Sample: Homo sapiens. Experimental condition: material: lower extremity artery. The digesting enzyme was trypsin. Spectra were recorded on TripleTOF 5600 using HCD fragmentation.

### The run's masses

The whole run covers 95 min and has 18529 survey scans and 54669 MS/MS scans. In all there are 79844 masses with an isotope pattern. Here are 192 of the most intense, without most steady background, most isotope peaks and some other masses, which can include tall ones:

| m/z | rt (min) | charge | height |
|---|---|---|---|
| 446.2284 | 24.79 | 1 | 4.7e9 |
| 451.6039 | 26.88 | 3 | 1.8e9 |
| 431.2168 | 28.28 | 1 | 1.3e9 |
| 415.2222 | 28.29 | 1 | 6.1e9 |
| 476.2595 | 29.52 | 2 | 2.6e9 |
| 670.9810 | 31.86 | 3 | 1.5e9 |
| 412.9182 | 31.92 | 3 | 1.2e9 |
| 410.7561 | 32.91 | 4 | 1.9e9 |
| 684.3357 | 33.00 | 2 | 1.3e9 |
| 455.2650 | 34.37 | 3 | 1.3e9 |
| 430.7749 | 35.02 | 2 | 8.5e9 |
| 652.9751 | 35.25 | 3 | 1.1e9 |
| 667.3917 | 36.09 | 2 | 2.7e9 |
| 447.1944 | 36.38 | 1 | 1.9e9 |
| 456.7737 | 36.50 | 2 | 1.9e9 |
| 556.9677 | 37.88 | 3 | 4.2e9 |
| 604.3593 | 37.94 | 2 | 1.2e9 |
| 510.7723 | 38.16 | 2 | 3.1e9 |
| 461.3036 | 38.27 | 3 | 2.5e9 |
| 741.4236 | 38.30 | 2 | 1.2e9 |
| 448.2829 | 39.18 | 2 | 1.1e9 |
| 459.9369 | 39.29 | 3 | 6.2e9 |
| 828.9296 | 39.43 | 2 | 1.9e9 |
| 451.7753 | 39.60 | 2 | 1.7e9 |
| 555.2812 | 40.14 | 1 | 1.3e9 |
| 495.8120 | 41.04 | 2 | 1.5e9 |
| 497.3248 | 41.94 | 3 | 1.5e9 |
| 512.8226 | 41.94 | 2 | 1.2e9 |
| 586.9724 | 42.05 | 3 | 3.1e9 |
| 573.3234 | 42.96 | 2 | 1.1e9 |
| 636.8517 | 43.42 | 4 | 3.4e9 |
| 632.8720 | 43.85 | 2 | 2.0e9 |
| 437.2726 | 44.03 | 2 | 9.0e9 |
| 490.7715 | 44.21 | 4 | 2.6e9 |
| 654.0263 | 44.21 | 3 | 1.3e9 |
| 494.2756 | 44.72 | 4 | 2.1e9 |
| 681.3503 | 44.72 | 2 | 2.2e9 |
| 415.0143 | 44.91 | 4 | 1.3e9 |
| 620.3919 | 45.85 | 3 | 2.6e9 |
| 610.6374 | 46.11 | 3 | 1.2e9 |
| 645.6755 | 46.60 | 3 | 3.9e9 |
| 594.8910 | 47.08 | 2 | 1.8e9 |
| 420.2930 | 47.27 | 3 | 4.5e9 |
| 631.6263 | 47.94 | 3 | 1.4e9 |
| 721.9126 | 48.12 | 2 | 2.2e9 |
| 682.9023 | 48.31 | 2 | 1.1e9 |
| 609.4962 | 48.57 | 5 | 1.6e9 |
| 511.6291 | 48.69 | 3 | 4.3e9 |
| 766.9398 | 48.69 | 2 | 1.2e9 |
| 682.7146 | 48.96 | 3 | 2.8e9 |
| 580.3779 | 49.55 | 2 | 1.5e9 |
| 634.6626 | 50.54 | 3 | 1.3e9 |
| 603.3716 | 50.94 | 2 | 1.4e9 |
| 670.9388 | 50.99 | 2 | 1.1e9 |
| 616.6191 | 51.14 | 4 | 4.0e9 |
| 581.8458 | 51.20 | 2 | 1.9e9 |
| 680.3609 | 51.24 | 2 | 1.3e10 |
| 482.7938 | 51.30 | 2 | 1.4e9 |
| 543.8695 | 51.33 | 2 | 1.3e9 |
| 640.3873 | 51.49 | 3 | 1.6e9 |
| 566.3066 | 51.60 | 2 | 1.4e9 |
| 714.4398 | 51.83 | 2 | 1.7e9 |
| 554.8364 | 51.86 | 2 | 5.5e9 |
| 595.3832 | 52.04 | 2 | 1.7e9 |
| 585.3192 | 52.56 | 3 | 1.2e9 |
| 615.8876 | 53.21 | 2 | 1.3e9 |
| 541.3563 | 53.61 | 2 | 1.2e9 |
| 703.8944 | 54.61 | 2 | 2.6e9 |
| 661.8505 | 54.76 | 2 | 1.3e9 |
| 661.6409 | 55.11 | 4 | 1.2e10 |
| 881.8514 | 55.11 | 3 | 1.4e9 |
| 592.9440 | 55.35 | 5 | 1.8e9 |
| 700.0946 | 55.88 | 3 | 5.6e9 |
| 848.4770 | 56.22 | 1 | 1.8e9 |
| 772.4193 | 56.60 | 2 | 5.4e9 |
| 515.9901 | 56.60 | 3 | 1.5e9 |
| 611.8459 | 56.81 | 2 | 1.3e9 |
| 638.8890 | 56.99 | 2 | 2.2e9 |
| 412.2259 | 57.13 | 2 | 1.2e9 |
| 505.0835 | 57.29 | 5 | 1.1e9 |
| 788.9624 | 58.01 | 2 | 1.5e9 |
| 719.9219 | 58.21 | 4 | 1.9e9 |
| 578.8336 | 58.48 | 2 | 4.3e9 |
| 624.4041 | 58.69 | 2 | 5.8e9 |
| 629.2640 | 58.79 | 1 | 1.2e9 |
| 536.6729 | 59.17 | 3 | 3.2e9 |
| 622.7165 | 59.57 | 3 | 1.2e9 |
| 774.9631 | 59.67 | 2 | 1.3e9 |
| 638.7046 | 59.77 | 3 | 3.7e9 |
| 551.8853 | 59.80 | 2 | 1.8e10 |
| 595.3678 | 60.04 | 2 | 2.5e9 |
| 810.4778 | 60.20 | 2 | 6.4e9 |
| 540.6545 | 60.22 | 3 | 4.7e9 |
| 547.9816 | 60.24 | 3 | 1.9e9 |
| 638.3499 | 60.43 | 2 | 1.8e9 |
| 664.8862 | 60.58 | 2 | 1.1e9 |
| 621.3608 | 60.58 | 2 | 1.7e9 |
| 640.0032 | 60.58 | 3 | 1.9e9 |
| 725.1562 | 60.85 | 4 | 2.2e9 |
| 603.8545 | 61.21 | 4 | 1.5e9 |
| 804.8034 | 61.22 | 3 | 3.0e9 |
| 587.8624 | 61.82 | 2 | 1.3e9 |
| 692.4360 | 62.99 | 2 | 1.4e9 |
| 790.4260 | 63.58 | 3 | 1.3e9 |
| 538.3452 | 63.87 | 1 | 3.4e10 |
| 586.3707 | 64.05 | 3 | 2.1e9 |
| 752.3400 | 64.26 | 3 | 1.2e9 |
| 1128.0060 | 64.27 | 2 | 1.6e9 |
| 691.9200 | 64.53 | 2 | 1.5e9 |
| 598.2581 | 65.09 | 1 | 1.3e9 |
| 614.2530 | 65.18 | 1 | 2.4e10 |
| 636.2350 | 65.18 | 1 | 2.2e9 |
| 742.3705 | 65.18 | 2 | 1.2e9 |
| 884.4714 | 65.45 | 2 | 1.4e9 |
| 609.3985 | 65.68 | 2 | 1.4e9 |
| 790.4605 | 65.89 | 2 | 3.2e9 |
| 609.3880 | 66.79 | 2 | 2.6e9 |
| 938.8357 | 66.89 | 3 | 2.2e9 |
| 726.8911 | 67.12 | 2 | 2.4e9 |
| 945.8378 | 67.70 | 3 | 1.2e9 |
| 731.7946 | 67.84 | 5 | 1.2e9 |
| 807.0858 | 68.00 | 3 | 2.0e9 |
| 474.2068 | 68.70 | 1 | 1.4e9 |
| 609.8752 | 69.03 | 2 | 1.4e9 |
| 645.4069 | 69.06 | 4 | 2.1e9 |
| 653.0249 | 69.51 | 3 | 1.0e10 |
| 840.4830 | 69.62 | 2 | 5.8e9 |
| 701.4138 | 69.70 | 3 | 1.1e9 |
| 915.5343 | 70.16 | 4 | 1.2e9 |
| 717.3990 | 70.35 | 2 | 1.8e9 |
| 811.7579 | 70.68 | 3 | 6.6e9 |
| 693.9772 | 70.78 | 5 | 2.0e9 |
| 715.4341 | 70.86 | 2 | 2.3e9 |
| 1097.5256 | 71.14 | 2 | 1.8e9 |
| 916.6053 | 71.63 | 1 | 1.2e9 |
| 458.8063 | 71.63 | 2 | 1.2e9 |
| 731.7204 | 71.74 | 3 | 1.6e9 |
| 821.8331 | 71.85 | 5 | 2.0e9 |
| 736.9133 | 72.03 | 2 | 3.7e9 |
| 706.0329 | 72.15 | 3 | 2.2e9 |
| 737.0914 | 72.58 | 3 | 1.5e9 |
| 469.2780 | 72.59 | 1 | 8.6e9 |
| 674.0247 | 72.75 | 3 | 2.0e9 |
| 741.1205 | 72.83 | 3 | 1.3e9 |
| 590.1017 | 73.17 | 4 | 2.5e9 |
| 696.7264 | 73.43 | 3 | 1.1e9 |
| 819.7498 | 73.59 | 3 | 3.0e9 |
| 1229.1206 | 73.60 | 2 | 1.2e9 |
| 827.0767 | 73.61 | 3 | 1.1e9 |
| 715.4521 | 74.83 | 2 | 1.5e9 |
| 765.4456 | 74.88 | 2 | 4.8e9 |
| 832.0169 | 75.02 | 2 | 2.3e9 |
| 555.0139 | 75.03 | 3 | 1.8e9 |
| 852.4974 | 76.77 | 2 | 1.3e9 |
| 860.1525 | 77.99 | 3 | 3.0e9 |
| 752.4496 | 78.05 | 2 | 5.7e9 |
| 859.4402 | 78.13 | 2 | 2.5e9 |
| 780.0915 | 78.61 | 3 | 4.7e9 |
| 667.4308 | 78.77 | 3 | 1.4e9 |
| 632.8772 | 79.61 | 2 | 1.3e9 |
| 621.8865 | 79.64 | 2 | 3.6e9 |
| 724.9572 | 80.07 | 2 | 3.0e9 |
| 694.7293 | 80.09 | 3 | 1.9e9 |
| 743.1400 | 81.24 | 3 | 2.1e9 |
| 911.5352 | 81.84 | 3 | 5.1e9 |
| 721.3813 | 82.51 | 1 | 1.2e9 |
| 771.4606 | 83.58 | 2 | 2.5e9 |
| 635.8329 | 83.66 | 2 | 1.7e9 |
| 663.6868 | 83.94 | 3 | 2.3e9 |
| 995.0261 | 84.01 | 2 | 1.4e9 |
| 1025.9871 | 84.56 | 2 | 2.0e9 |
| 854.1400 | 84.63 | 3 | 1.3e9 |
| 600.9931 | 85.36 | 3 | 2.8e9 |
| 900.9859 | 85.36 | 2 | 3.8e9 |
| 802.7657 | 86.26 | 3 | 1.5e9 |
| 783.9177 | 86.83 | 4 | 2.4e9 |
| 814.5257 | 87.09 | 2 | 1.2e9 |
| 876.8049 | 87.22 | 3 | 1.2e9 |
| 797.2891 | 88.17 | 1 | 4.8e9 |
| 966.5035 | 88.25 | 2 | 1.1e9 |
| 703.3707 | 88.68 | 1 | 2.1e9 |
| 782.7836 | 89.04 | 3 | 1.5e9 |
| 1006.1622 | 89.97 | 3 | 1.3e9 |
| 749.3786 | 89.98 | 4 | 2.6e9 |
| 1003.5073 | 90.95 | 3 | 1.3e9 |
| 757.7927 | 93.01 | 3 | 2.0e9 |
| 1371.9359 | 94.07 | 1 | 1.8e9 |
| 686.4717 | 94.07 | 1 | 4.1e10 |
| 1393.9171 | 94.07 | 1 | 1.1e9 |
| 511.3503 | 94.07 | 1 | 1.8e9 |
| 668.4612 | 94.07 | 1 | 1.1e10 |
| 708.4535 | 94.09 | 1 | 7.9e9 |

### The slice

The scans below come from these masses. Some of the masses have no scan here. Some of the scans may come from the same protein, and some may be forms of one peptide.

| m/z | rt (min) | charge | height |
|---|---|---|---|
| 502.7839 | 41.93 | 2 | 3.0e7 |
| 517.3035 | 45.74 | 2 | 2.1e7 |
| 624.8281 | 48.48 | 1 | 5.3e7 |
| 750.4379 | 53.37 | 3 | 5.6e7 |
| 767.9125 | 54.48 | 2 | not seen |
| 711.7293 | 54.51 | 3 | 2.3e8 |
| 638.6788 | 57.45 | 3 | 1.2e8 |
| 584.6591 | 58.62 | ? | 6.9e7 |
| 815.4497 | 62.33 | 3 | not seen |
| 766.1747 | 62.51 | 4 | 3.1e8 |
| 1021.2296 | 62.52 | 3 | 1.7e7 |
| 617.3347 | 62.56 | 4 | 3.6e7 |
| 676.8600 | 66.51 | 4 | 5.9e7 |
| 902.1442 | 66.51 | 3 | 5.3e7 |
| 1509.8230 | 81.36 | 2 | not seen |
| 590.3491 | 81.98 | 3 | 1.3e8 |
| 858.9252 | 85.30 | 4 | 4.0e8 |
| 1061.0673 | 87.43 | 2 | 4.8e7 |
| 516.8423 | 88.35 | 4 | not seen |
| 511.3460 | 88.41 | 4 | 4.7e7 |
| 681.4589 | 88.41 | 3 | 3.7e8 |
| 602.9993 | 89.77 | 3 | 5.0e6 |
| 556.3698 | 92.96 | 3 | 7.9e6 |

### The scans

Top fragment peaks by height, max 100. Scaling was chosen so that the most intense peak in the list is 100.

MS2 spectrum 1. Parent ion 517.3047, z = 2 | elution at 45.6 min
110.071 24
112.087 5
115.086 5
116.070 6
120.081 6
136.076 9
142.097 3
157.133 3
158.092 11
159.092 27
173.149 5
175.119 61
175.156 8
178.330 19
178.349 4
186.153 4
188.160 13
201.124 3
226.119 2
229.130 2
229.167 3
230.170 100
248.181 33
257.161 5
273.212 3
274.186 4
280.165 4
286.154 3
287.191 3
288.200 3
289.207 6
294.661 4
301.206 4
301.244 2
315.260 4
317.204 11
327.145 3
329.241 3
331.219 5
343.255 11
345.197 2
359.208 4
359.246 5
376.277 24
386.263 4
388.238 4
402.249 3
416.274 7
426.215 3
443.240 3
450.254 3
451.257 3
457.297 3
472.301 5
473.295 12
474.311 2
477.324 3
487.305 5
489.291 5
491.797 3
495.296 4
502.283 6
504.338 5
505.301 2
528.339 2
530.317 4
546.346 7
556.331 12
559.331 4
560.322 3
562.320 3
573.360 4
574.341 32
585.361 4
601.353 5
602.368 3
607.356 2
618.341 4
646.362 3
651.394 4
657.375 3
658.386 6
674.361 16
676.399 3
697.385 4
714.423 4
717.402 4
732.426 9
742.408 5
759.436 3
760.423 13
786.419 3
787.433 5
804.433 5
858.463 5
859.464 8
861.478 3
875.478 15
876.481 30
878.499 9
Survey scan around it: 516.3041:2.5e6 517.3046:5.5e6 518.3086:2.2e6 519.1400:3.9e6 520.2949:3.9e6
Peptide candidates: {"(+229.16)-SVGTWVR": 0.95}
Source protein: KN motif and ankyrin repeat domain-containing protein 2 (KANK2, Q63ZY3)
Identified fragments:
* 175.119 = y1+
* 274.186 = y2+
* 618.341 = y5+
* 717.402 = y6+
* 359.208 = y6++
* 317.204 = b1+
* 416.274 = b2+
* 473.295 = b3+
* 574.341 = b4+
* 760.423 = b5+
* 158.092 = y1-NH3+
* 257.161 = y2-NH3+
* 443.240 = y3-NH3+
* 556.331 = b4-H2O+
* 742.408 = b5-H2O+
* 289.207 = a1+
* 546.346 = a4+
* 732.426 = a5+
* 112.087 = imm(R-NH3)
* 159.092 = imm(W)
* 230.170 = intact tag

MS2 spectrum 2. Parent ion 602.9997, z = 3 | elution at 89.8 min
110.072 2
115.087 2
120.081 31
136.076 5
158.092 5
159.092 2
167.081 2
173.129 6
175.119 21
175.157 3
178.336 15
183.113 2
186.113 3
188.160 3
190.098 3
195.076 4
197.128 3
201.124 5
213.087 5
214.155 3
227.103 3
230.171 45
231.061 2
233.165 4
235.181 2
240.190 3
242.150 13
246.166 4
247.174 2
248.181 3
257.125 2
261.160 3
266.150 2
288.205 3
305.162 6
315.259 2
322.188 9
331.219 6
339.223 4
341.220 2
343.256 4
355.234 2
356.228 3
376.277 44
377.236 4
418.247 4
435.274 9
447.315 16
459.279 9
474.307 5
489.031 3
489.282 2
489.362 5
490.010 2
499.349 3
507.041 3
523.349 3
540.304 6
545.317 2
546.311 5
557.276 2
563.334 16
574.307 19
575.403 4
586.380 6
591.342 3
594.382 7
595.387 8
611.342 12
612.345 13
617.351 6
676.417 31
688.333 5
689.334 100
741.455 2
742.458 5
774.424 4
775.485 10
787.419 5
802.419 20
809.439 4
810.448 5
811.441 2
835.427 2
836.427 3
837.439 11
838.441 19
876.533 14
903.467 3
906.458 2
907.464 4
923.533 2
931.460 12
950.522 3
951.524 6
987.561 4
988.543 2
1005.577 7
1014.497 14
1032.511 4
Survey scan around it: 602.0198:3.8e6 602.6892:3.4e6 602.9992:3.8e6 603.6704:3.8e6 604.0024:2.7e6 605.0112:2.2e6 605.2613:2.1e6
Peptide candidates: {"(+229.16)-TQDDIETVLQLFR": 0.99}
Source protein: KN motif and ankyrin repeat domain-containing protein 2 (KANK2, Q63ZY3)
Identified fragments:
* 175.119 = y1+
* 322.188 = y2+
* 435.274 = y3+
* 563.334 = y4+
* 676.417 = y5+
* 775.485 = y6+
* 876.533 = y7+
* 1005.577 = y8+
* 617.351 = y10++
* 331.219 = b1+
* 459.279 = b2+
* 574.307 = b3+
* 689.334 = b4+
* 802.419 = b5+
* 931.460 = b6+
* 1032.511 = b7+
* 158.092 = y1-NH3+
* 305.162 = y2-NH3+
* 418.247 = y3-NH3+
* 987.561 = y8-H2O+
* 988.543 = y8-NH3+
* 557.276 = b3-NH3+
* 1014.497 = b7-H2O+
* 546.311 = a3+
* 774.424 = a5+
* 903.467 = a6+
* 173.129 = internal-TV-CO
* 183.113 = internal-TV-H2O
* 201.124 = internal-TV
* 214.155 = internal-LQ-CO
* 231.061 = internal-DD
* 233.165 = internal-LF-CO
* 242.150 = internal-LQ
* 261.160 = internal-LF
* 341.220 = internal-VLQ
* 355.234 = internal-LQL
* 120.081 = imm(F)
* 230.171 = intact tag

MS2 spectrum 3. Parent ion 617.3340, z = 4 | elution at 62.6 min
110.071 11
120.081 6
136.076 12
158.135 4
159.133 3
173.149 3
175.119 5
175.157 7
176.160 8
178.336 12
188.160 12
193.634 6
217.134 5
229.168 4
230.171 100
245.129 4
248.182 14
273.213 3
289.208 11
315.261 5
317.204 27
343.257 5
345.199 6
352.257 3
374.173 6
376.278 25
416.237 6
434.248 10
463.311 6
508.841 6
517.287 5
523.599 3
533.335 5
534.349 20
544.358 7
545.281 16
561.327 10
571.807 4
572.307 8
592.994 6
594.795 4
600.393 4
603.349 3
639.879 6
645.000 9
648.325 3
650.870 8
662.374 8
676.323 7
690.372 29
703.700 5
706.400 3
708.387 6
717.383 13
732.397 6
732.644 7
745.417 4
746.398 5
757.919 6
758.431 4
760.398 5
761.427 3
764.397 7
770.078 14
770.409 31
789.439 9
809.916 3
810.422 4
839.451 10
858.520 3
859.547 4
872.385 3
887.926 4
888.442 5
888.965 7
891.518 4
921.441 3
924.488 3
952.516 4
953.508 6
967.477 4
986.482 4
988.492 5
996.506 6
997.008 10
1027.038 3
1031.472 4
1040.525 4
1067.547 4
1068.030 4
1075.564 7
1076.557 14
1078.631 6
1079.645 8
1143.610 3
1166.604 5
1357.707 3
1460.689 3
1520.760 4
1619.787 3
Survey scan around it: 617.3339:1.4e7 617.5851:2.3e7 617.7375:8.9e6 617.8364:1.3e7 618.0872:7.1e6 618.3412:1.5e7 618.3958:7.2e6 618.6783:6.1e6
Peptide candidates: no reliable match

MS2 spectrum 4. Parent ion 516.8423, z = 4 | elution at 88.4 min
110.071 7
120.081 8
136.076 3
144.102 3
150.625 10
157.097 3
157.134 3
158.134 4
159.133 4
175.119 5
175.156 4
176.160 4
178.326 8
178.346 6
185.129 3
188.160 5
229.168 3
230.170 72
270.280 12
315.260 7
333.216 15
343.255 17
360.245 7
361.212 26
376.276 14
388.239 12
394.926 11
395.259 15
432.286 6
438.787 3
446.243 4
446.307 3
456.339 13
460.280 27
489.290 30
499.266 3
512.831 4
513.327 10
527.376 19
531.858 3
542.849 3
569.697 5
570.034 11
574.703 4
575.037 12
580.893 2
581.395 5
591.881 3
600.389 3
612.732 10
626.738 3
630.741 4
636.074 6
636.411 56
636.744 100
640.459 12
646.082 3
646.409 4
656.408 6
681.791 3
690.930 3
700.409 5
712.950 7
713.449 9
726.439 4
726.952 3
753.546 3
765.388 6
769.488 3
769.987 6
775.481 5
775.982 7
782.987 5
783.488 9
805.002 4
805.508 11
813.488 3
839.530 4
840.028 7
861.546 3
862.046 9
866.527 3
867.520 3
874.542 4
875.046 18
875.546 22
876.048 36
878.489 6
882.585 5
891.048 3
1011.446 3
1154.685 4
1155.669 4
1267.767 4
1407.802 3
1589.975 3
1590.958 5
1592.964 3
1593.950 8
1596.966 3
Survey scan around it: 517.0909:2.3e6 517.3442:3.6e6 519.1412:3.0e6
Peptide candidates: no confident match

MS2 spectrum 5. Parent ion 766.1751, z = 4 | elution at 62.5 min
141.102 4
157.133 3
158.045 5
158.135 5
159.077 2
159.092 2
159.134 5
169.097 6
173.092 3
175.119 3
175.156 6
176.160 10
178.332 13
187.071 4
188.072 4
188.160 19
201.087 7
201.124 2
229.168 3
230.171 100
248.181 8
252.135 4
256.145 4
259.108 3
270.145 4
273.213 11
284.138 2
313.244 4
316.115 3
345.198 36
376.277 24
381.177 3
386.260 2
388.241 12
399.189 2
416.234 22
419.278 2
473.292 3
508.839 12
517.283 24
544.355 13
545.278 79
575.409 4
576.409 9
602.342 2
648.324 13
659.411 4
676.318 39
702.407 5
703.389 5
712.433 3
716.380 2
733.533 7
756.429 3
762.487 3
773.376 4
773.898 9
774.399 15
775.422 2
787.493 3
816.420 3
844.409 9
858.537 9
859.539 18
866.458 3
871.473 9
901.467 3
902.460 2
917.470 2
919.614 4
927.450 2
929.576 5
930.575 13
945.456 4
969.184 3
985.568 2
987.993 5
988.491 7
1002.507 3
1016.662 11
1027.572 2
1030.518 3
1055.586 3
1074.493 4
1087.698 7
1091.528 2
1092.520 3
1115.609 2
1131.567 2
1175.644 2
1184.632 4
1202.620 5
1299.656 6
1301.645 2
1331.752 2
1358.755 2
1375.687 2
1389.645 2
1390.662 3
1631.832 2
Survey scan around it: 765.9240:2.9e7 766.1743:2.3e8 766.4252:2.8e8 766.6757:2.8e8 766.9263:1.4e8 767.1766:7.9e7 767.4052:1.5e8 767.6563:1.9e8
Peptide candidates: {"(+229.16)-DAEMPATEK(+229.16)DLAEDAPWK(+229.16)K(+229.16)": 0.99}
Source protein: Filamin-A (FLNA, P21333)
Identified fragments:
* 376.277 = y1+
* 733.533 = y2+
* 919.614 = y3+
* 1016.662 = y4+
* 508.839 = y4++
* 1087.698 = y5+
* 544.355 = y5++
* 345.198 = b1+
* 416.234 = b2+
* 545.278 = b3+
* 676.318 = b4+
* 773.376 = b5+
* 844.409 = b6+
* 945.456 = b7+
* 1074.493 = b8+
* 716.380 = b9++
* 773.898 = b10++
* 987.993 = b14++
* 927.450 = b7-H2O+
* 388.241 = a2+
* 517.283 = a3+
* 648.324 = a4+
* 141.102 = internal-PA-CO
* 159.077 = internal-DA-CO
* 169.097 = internal-PA
* 173.092 = internal-AT
* 187.071 = internal-DA
* 201.087 = internal-AE
* 252.135 = internal-PAT-H2O
* 256.145 = internal-PW-CO
* 270.145 = internal-PAT
* 284.138 = internal-PW
* 316.115 = internal-AED
* 399.189 = internal-PATE
* 473.292 = internal-K(+229.16)D
* 712.433 = internal-APWK(+229.16)
* 871.473 = internal-PATEK(+229.16)D
* 159.092 = imm(W)
* 230.171 = intact tag
* 774.399 = b10++ iso1
* 988.491 = b14++ iso1

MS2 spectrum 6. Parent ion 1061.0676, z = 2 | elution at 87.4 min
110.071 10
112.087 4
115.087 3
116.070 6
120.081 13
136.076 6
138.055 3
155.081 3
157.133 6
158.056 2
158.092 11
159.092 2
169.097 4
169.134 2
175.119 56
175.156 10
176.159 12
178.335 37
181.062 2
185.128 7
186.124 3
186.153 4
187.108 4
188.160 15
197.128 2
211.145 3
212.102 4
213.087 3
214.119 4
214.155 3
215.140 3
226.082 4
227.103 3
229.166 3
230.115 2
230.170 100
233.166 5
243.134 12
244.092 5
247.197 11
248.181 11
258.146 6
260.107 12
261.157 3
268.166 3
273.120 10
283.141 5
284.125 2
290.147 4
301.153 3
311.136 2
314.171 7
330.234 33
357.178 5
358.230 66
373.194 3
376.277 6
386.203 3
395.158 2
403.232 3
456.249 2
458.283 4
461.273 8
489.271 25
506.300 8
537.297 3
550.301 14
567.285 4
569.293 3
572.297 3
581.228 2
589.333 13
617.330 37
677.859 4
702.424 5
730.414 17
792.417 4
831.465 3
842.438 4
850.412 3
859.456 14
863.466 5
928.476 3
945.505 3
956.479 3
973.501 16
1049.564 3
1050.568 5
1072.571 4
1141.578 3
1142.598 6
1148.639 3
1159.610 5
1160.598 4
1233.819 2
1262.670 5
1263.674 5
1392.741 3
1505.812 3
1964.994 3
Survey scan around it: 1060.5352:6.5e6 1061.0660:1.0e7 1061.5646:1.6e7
Peptide candidates: {"(+229.16)-QMQLENVSVALEFLDR": 0.99}
Source protein: Filamin-A (FLNA, P21333) (or a close relative)
Identified fragments:
* 175.119 = y1+
* 290.147 = y2+
* 403.232 = y3+
* 550.301 = y4+
* 863.466 = y7+
* 1049.564 = y9+
* 1148.639 = y10+
* 1262.670 = y11+
* 358.230 = b1+
* 489.271 = b2+
* 617.330 = b3+
* 730.414 = b4+
* 859.456 = b5+
* 973.501 = b6+
* 1072.571 = b7+
* 1159.610 = b8+
* 158.092 = y1-NH3+
* 273.120 = y2-NH3+
* 386.203 = y3-NH3+
* 945.505 = y8-NH3+
* 842.438 = b5-NH3+
* 956.479 = b6-NH3+
* 330.234 = a1+
* 461.273 = a2+
* 589.333 = a3+
* 702.424 = a4+
* 831.465 = a5+
* 157.133 = internal-AL-CO
* 169.097 = internal-VS-H2O
* 185.128 = internal-AL
* 186.124 = internal-NV-CO
* 187.108 = internal-VS
* 214.119 = internal-NV
* 215.140 = internal-LE-CO
* 226.082 = internal-EN-H2O
* 243.134 = internal-LE
* 244.092 = internal-EN
* 258.146 = internal-SVA
* 260.107 = internal-MQ
* 283.141 = internal-NVS-H2O
* 301.153 = internal-NVS
* 314.171 = internal-ALE
* 357.178 = internal-LEN
* 373.194 = internal-MQL
* 456.249 = internal-LENV
* 112.087 = imm(R-NH3)
* 120.081 = imm(F)
* 230.170 = intact tag
* 1263.674 = y11+ iso1

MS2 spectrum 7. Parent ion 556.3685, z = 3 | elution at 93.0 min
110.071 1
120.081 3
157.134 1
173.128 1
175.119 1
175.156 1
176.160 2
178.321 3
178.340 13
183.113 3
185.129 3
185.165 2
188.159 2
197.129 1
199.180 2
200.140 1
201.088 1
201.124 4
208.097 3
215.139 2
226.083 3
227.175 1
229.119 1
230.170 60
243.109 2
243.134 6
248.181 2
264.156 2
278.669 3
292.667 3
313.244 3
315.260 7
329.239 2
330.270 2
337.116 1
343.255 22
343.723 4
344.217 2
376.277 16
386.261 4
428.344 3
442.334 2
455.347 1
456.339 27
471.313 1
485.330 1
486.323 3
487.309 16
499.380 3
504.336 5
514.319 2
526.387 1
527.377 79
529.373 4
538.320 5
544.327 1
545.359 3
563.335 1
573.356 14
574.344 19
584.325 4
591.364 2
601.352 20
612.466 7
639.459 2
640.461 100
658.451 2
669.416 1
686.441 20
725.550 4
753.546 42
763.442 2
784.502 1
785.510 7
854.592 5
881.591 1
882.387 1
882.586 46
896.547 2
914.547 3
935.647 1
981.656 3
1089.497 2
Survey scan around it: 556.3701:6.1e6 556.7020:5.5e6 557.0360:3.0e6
Peptide candidates: {"(+229.16)-LIALLEVLS(-18.01)QK(+229.16)": 0.90}
Source protein: Filamin-A (FLNA, P21333) (or a close relative)
Identified fragments:
* 376.277 = y1+
* 504.336 = y2+
* 573.356 = y3+
* 686.441 = y4+
* 343.723 = y4++
* 785.510 = y5+
* 914.547 = y6+
* 514.319 = y7++
* 343.255 = b1+
* 456.339 = b2+
* 527.377 = b3+
* 640.461 = b4+
* 753.546 = b5+
* 882.586 = b6+
* 981.656 = b7+
* 486.323 = y2-H2O+
* 487.309 = y2-NH3+
* 278.669 = y3-NH3++
* 669.416 = y4-NH3+
* 896.547 = y6-H2O+
* 315.260 = a1+
* 428.344 = a2+
* 499.380 = a3+
* 612.466 = a4+
* 725.550 = a5+
* 854.592 = a6+
* 157.134 = internal-IA-CO
* 183.113 = internal-LS(-18.01)
* 185.129 = internal-IA
* 199.180 = internal-LL-CO
* 201.124 = internal-EV-CO
* 215.139 = internal-LE-CO
* 227.175 = internal-LL
* 229.119 = internal-EV
* 243.134 = internal-LE
* 230.170 = intact tag

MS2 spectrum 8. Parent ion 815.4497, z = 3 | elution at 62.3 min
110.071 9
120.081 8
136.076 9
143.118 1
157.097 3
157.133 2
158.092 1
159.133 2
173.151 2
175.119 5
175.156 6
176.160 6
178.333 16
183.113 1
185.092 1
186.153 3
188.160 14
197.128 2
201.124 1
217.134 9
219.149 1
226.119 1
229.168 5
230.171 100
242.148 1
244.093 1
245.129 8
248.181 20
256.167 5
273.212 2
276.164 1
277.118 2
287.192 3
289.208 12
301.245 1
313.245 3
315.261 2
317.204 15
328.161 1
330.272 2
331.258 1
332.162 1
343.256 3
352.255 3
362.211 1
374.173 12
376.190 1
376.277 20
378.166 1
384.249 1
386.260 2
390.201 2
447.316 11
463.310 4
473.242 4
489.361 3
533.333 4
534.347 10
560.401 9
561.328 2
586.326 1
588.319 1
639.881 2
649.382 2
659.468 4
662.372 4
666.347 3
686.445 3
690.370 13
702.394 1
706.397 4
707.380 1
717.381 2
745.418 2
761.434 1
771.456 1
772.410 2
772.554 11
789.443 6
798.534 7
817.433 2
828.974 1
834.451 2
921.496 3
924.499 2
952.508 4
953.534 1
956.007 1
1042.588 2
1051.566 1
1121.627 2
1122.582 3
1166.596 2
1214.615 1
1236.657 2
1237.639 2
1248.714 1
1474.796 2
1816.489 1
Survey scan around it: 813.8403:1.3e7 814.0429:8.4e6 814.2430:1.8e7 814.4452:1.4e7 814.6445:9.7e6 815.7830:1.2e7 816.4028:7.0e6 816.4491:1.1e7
Peptide candidates: {"(+229.16)-SPFEVYVDK(+229.16)SQGDASK(+229.16)": 0.99}
Source protein: Filamin-A (FLNA, P21333)
Identified fragments:
* 376.277 = y1+
* 463.310 = y2+
* 534.347 = y3+
* 649.382 = y4+
* 706.397 = y5+
* 834.451 = y6+
* 921.496 = y7+
* 639.881 = y8++
* 317.204 = b1+
* 561.328 = b3+
* 690.370 = b4+
* 789.443 = b5+
* 952.508 = b6+
* 1051.566 = b7+
* 1166.596 = b8+
* 956.007 = b13++
* 817.433 = y6-NH3+
* 289.208 = a1+
* 386.260 = a2+
* 533.333 = a3+
* 662.372 = a4+
* 244.093 = internal-GDA
* 362.211 = internal-VYV
* 374.173 = internal-PFE
* 376.190 = internal-FEV
* 378.166 = internal-YVD
* 473.242 = internal-PFEV
* 120.081 = imm(F)
* 136.076 = imm(Y)
* 230.171 = intact tag

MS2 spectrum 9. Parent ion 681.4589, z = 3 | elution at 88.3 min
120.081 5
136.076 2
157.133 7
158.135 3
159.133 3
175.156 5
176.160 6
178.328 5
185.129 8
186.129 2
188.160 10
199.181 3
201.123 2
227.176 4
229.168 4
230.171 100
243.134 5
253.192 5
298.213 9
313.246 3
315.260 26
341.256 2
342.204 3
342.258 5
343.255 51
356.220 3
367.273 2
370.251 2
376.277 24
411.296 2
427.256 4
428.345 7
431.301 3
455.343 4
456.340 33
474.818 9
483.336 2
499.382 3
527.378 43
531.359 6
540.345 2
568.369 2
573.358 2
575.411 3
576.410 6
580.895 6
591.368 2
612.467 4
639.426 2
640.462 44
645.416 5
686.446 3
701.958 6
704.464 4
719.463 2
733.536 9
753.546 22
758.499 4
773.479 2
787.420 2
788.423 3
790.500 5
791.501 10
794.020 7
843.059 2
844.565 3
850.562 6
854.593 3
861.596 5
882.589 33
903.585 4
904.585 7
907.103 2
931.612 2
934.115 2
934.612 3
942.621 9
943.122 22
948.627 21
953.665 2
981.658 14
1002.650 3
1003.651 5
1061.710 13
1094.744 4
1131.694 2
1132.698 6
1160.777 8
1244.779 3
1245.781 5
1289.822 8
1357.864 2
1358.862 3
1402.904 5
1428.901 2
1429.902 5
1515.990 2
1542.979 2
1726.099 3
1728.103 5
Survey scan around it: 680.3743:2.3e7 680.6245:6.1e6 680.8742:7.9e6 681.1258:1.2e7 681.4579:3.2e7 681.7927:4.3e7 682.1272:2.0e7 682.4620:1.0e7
Relative to scan 7, this peptide measures about 375.27 Da heavier. Recurring here: that scan's b1+, b2+, b3+, b4+, b5+, b6+, b7+ and y1+. Shifted by that mass, divided by the ion's charge: that scan's y3+ to 948.627 (y4+ here), y4+ to 1061.710 (y5+ here), y4++ to 531.359 (y5++ here), y5+ to 1160.777 (y6+ here), y6+ to 1289.822 (y7+ here).
Peptide candidates: {"(+229.16)-LIALLEVLSQK(+229.16)K(+229.16)": 0.99}
Source protein: Filamin-A (FLNA, P21333)
Identified fragments:
* 376.277 = y1+
* 733.536 = y2+
* 367.273 = y2++
* 861.596 = y3+
* 431.301 = y3++
* 948.627 = y4+
* 474.818 = y4++
* 1061.710 = y5+
* 531.359 = y5++
* 1160.777 = y6+
* 580.895 = y6++
* 1289.822 = y7+
* 645.416 = y7++
* 1402.904 = y8+
* 701.958 = y8++
* 1515.990 = y9+
* 758.499 = y9++
* 794.020 = y10++
* 850.562 = y11++
* 343.255 = b1+
* 456.340 = b2+
* 527.378 = b3+
* 640.462 = b4+
* 753.546 = b5+
* 882.589 = b6+
* 981.658 = b7+
* 1094.744 = b8+
* 844.565 = y3-NH3+
* 315.260 = a1+
* 428.345 = a2+
* 499.382 = a3+
* 612.467 = a4+
* 854.593 = a6+
* 953.665 = a7+
* 157.133 = internal-IA-CO
* 185.129 = internal-IA
* 199.181 = internal-LL-CO
* 201.123 = internal-LS
* 227.176 = internal-LL
* 243.134 = internal-LE
* 298.213 = internal-IAL
* 342.204 = internal-LEV
* 356.220 = internal-LLE
* 411.296 = internal-IALL
* 427.256 = internal-ALLE
* 573.358 = internal-SQK(+229.16)
* 686.446 = internal-LSQK(+229.16)
* 230.171 = intact tag

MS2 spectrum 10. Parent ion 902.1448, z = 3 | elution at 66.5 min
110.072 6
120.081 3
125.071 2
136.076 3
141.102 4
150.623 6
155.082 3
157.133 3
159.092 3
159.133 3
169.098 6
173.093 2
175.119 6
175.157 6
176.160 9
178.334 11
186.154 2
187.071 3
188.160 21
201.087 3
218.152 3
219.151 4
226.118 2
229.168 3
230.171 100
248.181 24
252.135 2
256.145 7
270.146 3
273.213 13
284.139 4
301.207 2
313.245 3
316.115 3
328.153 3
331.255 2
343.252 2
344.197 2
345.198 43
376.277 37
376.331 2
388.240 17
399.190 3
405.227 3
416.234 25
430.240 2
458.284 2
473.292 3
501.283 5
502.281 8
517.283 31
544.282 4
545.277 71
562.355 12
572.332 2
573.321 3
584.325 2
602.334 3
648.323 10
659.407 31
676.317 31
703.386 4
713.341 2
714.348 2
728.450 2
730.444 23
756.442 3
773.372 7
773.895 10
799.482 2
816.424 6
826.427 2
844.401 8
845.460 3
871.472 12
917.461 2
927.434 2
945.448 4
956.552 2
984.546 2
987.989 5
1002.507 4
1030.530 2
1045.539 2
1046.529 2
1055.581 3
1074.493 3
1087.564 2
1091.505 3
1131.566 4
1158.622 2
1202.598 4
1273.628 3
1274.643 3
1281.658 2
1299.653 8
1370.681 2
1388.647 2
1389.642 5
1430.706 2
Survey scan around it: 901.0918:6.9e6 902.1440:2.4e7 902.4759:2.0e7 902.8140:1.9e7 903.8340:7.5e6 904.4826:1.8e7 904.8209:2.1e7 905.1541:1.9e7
Compared with scan 5, this peptide measures about 357.26 Da lighter. Shared peaks include scan 5's b4+, b5+, b6+, b7+, b8+, b10++, b14++ and y1+. Shifted by that mass: scan 5's y3+ to 562.355 (y2+ here), y4+ to 659.407 (y3+ here), y5+ to 730.444 (y4+ here).
Peptide candidates: {"(+229.16)-DAEMPATEK(+229.16)DLAEDAPWK(+229.16)": 0.99}
Source protein: Filamin-A (FLNA, P21333)
Identified fragments:
* 376.277 = y1+
* 562.355 = y2+
* 659.407 = y3+
* 730.444 = y4+
* 845.460 = y5+
* 1045.539 = y7+
* 1158.622 = y8+
* 345.198 = b1+
* 416.234 = b2+
* 545.277 = b3+
* 676.317 = b4+
* 773.372 = b5+
* 844.401 = b6+
* 945.448 = b7+
* 1074.493 = b8+
* 773.895 = b10++
* 987.989 = b14++
* 871.472 = y11-H2O++
* 927.434 = b7-H2O+
* 388.240 = a2+
* 517.283 = a3+
* 648.323 = a4+
* 917.461 = a7+
* 141.102 = internal-PA-CO
* 155.082 = internal-AT-H2O
* 169.098 = internal-PA
* 173.093 = internal-AT
* 187.071 = internal-DA
* 201.087 = internal-AE
* 252.135 = internal-PAT-H2O
* 256.145 = internal-PW-CO
* 270.146 = internal-PAT
* 284.139 = internal-PW
* 316.115 = internal-AED
* 399.190 = internal-PATE
* 473.292 = internal-K(+229.16)D
* 584.325 = internal-EK(+229.16)D-H2O
* 602.334 = internal-EK(+229.16)D
* 703.386 = internal-TEK(+229.16)D
* 756.442 = internal-PATEK(+229.16)
* 159.092 = imm(W)
* 230.171 = intact tag

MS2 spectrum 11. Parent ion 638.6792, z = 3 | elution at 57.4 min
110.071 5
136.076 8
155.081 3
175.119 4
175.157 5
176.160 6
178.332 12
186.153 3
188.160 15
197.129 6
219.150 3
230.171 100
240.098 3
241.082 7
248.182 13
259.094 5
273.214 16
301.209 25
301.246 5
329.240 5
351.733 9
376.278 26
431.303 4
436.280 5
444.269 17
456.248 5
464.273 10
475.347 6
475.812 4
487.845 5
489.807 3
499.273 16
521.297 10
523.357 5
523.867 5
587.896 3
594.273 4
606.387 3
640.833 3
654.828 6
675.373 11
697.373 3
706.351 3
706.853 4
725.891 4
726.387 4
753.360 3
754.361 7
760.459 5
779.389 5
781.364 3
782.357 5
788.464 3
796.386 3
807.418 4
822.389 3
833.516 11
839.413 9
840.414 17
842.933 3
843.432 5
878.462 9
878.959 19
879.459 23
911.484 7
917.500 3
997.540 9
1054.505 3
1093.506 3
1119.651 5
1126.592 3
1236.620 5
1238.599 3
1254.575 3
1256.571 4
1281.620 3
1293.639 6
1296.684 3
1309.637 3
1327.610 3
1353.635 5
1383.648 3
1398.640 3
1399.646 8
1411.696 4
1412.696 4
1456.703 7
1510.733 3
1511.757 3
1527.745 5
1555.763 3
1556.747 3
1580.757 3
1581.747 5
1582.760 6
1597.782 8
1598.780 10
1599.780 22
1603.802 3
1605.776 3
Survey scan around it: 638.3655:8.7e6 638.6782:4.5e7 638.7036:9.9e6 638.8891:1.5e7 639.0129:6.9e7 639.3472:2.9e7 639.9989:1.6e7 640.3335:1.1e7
Peptide candidates: not identified

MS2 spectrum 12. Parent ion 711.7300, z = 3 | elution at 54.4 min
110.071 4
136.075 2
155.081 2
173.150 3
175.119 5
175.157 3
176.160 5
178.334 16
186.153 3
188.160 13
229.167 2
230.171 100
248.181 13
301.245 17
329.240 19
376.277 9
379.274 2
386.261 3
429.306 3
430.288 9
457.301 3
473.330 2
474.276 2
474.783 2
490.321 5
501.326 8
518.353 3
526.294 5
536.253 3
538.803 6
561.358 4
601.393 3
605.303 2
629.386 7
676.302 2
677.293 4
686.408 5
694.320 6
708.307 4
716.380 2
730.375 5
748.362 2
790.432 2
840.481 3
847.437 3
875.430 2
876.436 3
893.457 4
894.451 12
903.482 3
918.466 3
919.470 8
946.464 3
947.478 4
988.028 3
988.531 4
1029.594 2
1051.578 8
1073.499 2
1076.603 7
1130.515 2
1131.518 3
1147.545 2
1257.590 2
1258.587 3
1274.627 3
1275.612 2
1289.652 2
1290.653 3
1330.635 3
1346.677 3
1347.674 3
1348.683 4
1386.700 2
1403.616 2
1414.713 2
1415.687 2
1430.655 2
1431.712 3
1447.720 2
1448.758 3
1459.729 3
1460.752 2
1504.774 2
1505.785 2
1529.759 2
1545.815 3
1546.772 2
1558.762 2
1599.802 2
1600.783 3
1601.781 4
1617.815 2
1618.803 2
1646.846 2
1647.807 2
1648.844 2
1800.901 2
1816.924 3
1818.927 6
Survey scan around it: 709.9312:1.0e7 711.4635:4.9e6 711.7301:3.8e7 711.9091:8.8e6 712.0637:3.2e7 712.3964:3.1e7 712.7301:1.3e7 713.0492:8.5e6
Peptide candidates: {"(+229.16)-VTAQGPGLEPSGNIANK(+229.16), carrying a sodium ion in place of a proton (+21.982 Da) at an undetermined site": 0.90}
Source protein: Filamin-A (FLNA, P21333)
Identified fragments:
* 376.277 = y1+
* 490.321 = y2+
* 561.358 = y3+
* 1029.594 = y8+
* 329.240 = b1+
* 430.288 = b2+
* 501.326 = b3+
* 629.386 = b4+
* 686.408 = b5+
* 840.481 = b7+
* 301.245 = a1+
* 473.330 = a3+
* 601.393 = a4+
* 230.171 = intact tag

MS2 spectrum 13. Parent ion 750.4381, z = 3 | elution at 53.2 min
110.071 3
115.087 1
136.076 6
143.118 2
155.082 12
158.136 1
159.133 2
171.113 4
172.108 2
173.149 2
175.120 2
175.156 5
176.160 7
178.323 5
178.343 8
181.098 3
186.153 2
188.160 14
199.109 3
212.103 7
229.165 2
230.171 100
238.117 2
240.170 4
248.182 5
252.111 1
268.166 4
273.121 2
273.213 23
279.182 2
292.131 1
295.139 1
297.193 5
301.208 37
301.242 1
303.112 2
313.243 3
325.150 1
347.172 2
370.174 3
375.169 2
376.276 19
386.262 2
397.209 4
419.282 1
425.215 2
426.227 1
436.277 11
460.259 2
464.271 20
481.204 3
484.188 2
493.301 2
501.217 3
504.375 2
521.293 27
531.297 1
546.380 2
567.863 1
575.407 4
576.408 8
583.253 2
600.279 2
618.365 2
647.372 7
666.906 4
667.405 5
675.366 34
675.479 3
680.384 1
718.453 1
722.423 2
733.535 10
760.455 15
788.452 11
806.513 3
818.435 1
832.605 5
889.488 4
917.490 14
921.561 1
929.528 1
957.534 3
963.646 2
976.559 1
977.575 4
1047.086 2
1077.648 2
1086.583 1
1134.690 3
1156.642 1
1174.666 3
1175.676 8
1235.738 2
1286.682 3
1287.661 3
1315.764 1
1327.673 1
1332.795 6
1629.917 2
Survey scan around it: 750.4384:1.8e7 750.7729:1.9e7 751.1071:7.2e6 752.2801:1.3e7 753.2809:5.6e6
Peptide candidates: {"(+229.16)-AYGPGIEPTGNMVK(+229.16)K(+229.16)": 0.99}
Source protein: Filamin-A (FLNA, P21333)
Identified fragments:
* 376.276 = y1+
* 733.535 = y2+
* 832.605 = y3+
* 963.646 = y4+
* 567.863 = y6++
* 1332.795 = y8+
* 666.906 = y8++
* 301.208 = b1+
* 464.271 = b2+
* 521.293 = b3+
* 675.366 = b5+
* 788.452 = b6+
* 917.490 = b7+
* 722.423 = y9-H2O++
* 273.213 = a1+
* 436.277 = a2+
* 493.301 = a3+
* 647.372 = a5+
* 760.455 = a6+
* 143.118 = internal-GI-CO
* 155.082 = internal-GP
* 171.113 = internal-GI
* 181.098 = internal-PT-H2O
* 199.109 = internal-PT
* 212.103 = internal-GPG
* 268.166 = internal-PGI
* 273.121 = internal-TGN
* 303.112 = internal-GNM
* 370.174 = internal-PTGN
* 375.169 = internal-YGPG
* 397.209 = internal-PGIE
* 600.279 = internal-PTGNMV
* 136.076 = imm(Y)
* 230.171 = intact tag
* 667.405 = y8++ iso1

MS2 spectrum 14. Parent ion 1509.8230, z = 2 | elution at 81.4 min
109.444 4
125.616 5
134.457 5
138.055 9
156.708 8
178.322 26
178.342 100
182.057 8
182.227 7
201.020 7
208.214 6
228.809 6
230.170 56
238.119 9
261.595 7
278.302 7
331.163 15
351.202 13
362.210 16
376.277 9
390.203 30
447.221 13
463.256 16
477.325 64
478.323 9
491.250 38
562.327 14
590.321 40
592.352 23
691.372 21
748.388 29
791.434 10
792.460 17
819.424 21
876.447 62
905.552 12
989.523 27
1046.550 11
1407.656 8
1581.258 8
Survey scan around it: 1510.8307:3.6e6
Peptide candidates: {"(+229.16)-C(+57.02)TVTGAGIGPTIQIGEETVITVDTK(+229.16)": 0.99}
Source protein: a variant or close relative of Filamin-A (FLNA, P21333)
Identified fragments:
* 376.277 = y1+
* 477.325 = y2+
* 592.352 = y3+
* 905.552 = y6+
* 390.203 = b1+
* 491.250 = b2+
* 590.321 = b3+
* 691.372 = b4+
* 748.388 = b5+
* 819.424 = b6+
* 876.447 = b7+
* 989.523 = b8+
* 1046.550 = b9+
* 362.210 = a1+
* 463.256 = a2+
* 562.327 = a3+
* 791.434 = a6+
* 230.170 = intact tag

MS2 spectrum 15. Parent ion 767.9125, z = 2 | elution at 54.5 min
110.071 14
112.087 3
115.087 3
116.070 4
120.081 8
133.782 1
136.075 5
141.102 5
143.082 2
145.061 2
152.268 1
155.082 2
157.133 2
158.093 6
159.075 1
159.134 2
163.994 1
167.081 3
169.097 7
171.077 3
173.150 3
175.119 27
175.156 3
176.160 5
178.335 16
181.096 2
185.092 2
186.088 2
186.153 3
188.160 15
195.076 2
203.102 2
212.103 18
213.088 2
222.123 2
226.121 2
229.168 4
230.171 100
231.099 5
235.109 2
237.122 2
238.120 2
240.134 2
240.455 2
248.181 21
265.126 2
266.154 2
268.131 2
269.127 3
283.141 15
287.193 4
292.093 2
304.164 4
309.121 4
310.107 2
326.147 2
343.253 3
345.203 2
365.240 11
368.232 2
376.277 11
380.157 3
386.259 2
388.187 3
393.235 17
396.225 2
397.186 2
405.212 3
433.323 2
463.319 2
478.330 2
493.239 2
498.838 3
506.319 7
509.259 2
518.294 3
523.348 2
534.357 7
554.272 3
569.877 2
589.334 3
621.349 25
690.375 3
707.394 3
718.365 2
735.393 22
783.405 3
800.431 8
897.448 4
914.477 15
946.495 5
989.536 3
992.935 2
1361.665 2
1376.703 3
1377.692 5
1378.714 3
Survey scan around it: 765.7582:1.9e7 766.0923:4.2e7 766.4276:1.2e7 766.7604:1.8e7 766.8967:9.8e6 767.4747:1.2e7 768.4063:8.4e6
Peptide candidates: {"(+229.16)-YLDNPNALTER": 0.99}
Source protein: KN motif and ankyrin repeat domain-containing protein 2 (KANK2, Q63ZY3)
Identified fragments:
* 175.119 = y1+
* 304.164 = y2+
* 405.212 = y3+
* 518.294 = y4+
* 589.334 = y5+
* 800.431 = y7+
* 914.477 = y8+
* 393.235 = b1+
* 506.319 = b2+
* 621.349 = b3+
* 735.393 = b4+
* 946.495 = b6+
* 158.093 = y1-NH3+
* 388.187 = y3-NH3+
* 783.405 = y7-NH3+
* 897.448 = y8-NH3+
* 718.365 = b4-NH3+
* 365.240 = a1+
* 478.330 = a2+
* 707.394 = a4+
* 283.141 = internal-PNA
* 326.147 = internal-NPN
* 396.225 = internal-PNAL
* 397.186 = internal-NPNA
* 112.087 = imm(R-NH3)
* 136.075 = imm(Y)
* 230.171 = intact tag

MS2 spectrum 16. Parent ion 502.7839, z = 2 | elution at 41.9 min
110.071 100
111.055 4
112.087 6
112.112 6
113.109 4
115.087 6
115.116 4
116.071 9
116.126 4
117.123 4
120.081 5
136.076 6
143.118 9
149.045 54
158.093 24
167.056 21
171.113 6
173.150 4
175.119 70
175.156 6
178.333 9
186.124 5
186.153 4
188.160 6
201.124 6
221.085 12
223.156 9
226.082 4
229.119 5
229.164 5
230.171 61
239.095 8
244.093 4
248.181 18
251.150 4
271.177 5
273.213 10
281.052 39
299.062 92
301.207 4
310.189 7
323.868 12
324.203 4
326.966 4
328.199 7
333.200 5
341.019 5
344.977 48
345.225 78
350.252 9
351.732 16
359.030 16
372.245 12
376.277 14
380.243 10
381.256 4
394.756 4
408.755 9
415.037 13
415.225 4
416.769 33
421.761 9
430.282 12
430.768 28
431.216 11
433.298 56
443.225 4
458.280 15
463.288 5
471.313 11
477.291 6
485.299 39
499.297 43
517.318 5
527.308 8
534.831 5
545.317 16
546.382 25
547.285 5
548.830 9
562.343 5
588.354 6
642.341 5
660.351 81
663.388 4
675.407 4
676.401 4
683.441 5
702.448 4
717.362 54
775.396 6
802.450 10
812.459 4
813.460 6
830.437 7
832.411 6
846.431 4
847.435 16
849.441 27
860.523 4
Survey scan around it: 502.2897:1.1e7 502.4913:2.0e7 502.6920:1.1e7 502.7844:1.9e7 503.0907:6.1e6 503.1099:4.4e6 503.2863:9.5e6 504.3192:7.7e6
Peptide candidates: {"(+229.16)-DLSDGLR": 0.90}
Source protein: Filamin-A (FLNA, P21333) (or a close relative)
Identified fragments:
* 175.119 = y1+
* 345.225 = y3+
* 547.285 = y5+
* 458.280 = b2+
* 545.317 = b3+
* 660.351 = b4+
* 717.362 = b5+
* 830.437 = b6+
* 158.093 = y1-NH3+
* 271.177 = y2-NH3+
* 328.199 = y3-NH3+
* 443.225 = y4-NH3+
* 527.308 = b3-H2O+
* 642.341 = b4-H2O+
* 430.282 = a2+
* 517.318 = a3+
* 802.450 = a6+
* 112.087 = imm(R-NH3)
* 230.171 = intact tag

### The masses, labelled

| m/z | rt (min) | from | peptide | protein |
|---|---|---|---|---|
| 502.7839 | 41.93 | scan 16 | (+229.16)-DLSDGLR | FLNA (or a close relative) |
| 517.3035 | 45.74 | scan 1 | (+229.16)-SVGTWVR | KANK2 |
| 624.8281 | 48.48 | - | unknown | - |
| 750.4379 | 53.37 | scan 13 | (+229.16)-AYGPGIEPTGNMVK(+229.16)K(+229.16) | FLNA |
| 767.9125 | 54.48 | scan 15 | (+229.16)-YLDNPNALTER | KANK2 |
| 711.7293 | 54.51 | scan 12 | (+229.16)-VTAQGPGLEPSGNIANK(+229.16) with a sodium ion in place of a proton (+21.982 Da) (unlocalised) | FLNA |
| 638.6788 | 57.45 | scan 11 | unknown | - |
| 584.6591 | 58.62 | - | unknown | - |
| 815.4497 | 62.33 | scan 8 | (+229.16)-SPFEVYVDK(+229.16)SQGDASK(+229.16) | FLNA |
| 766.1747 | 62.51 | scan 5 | (+229.16)-DAEMPATEK(+229.16)DLAEDAPWK(+229.16)K(+229.16) | FLNA |
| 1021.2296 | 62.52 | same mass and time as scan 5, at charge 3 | (+229.16)-DAEMPATEK(+229.16)DLAEDAPWK(+229.16)K(+229.16) | FLNA |
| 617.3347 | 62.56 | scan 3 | unknown | - |
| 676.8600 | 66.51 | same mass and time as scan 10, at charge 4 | (+229.16)-DAEMPATEK(+229.16)DLAEDAPWK(+229.16) | FLNA |
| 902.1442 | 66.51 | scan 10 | (+229.16)-DAEMPATEK(+229.16)DLAEDAPWK(+229.16) | FLNA |
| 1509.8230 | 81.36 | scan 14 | (+229.16)-C(+57.02)TVTGAGIGPTIQIGEETVITVDTK(+229.16) | a variant or close relative of FLNA |
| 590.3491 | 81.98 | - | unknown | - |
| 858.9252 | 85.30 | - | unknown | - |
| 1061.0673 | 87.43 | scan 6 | (+229.16)-QMQLENVSVALEFLDR | FLNA (or a close relative) |
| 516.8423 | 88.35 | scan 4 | unknown | - |
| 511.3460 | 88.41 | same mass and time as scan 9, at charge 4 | (+229.16)-LIALLEVLSQK(+229.16)K(+229.16) | FLNA |
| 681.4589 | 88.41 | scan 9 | (+229.16)-LIALLEVLSQK(+229.16)K(+229.16) | FLNA |
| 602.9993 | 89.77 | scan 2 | (+229.16)-TQDDIETVLQLFR | KANK2 |
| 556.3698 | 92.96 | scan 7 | (+229.16)-LIALLEVLS(-18.01)QK(+229.16) | FLNA (or a close relative) |

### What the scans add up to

- Scans 1, 2 and 15: 3 peptides of KN motif and ankyrin repeat domain-containing protein 2 (KANK2, Q63ZY3). These scans cover residues 266-272, 604-614 and 715-727 of its 851 residues.
- Scans 5, 6, 7, 8, 9, 10, 12, 13, 14 and 16: 10 peptides of Filamin-A (FLNA, P21333) or of its close relatives.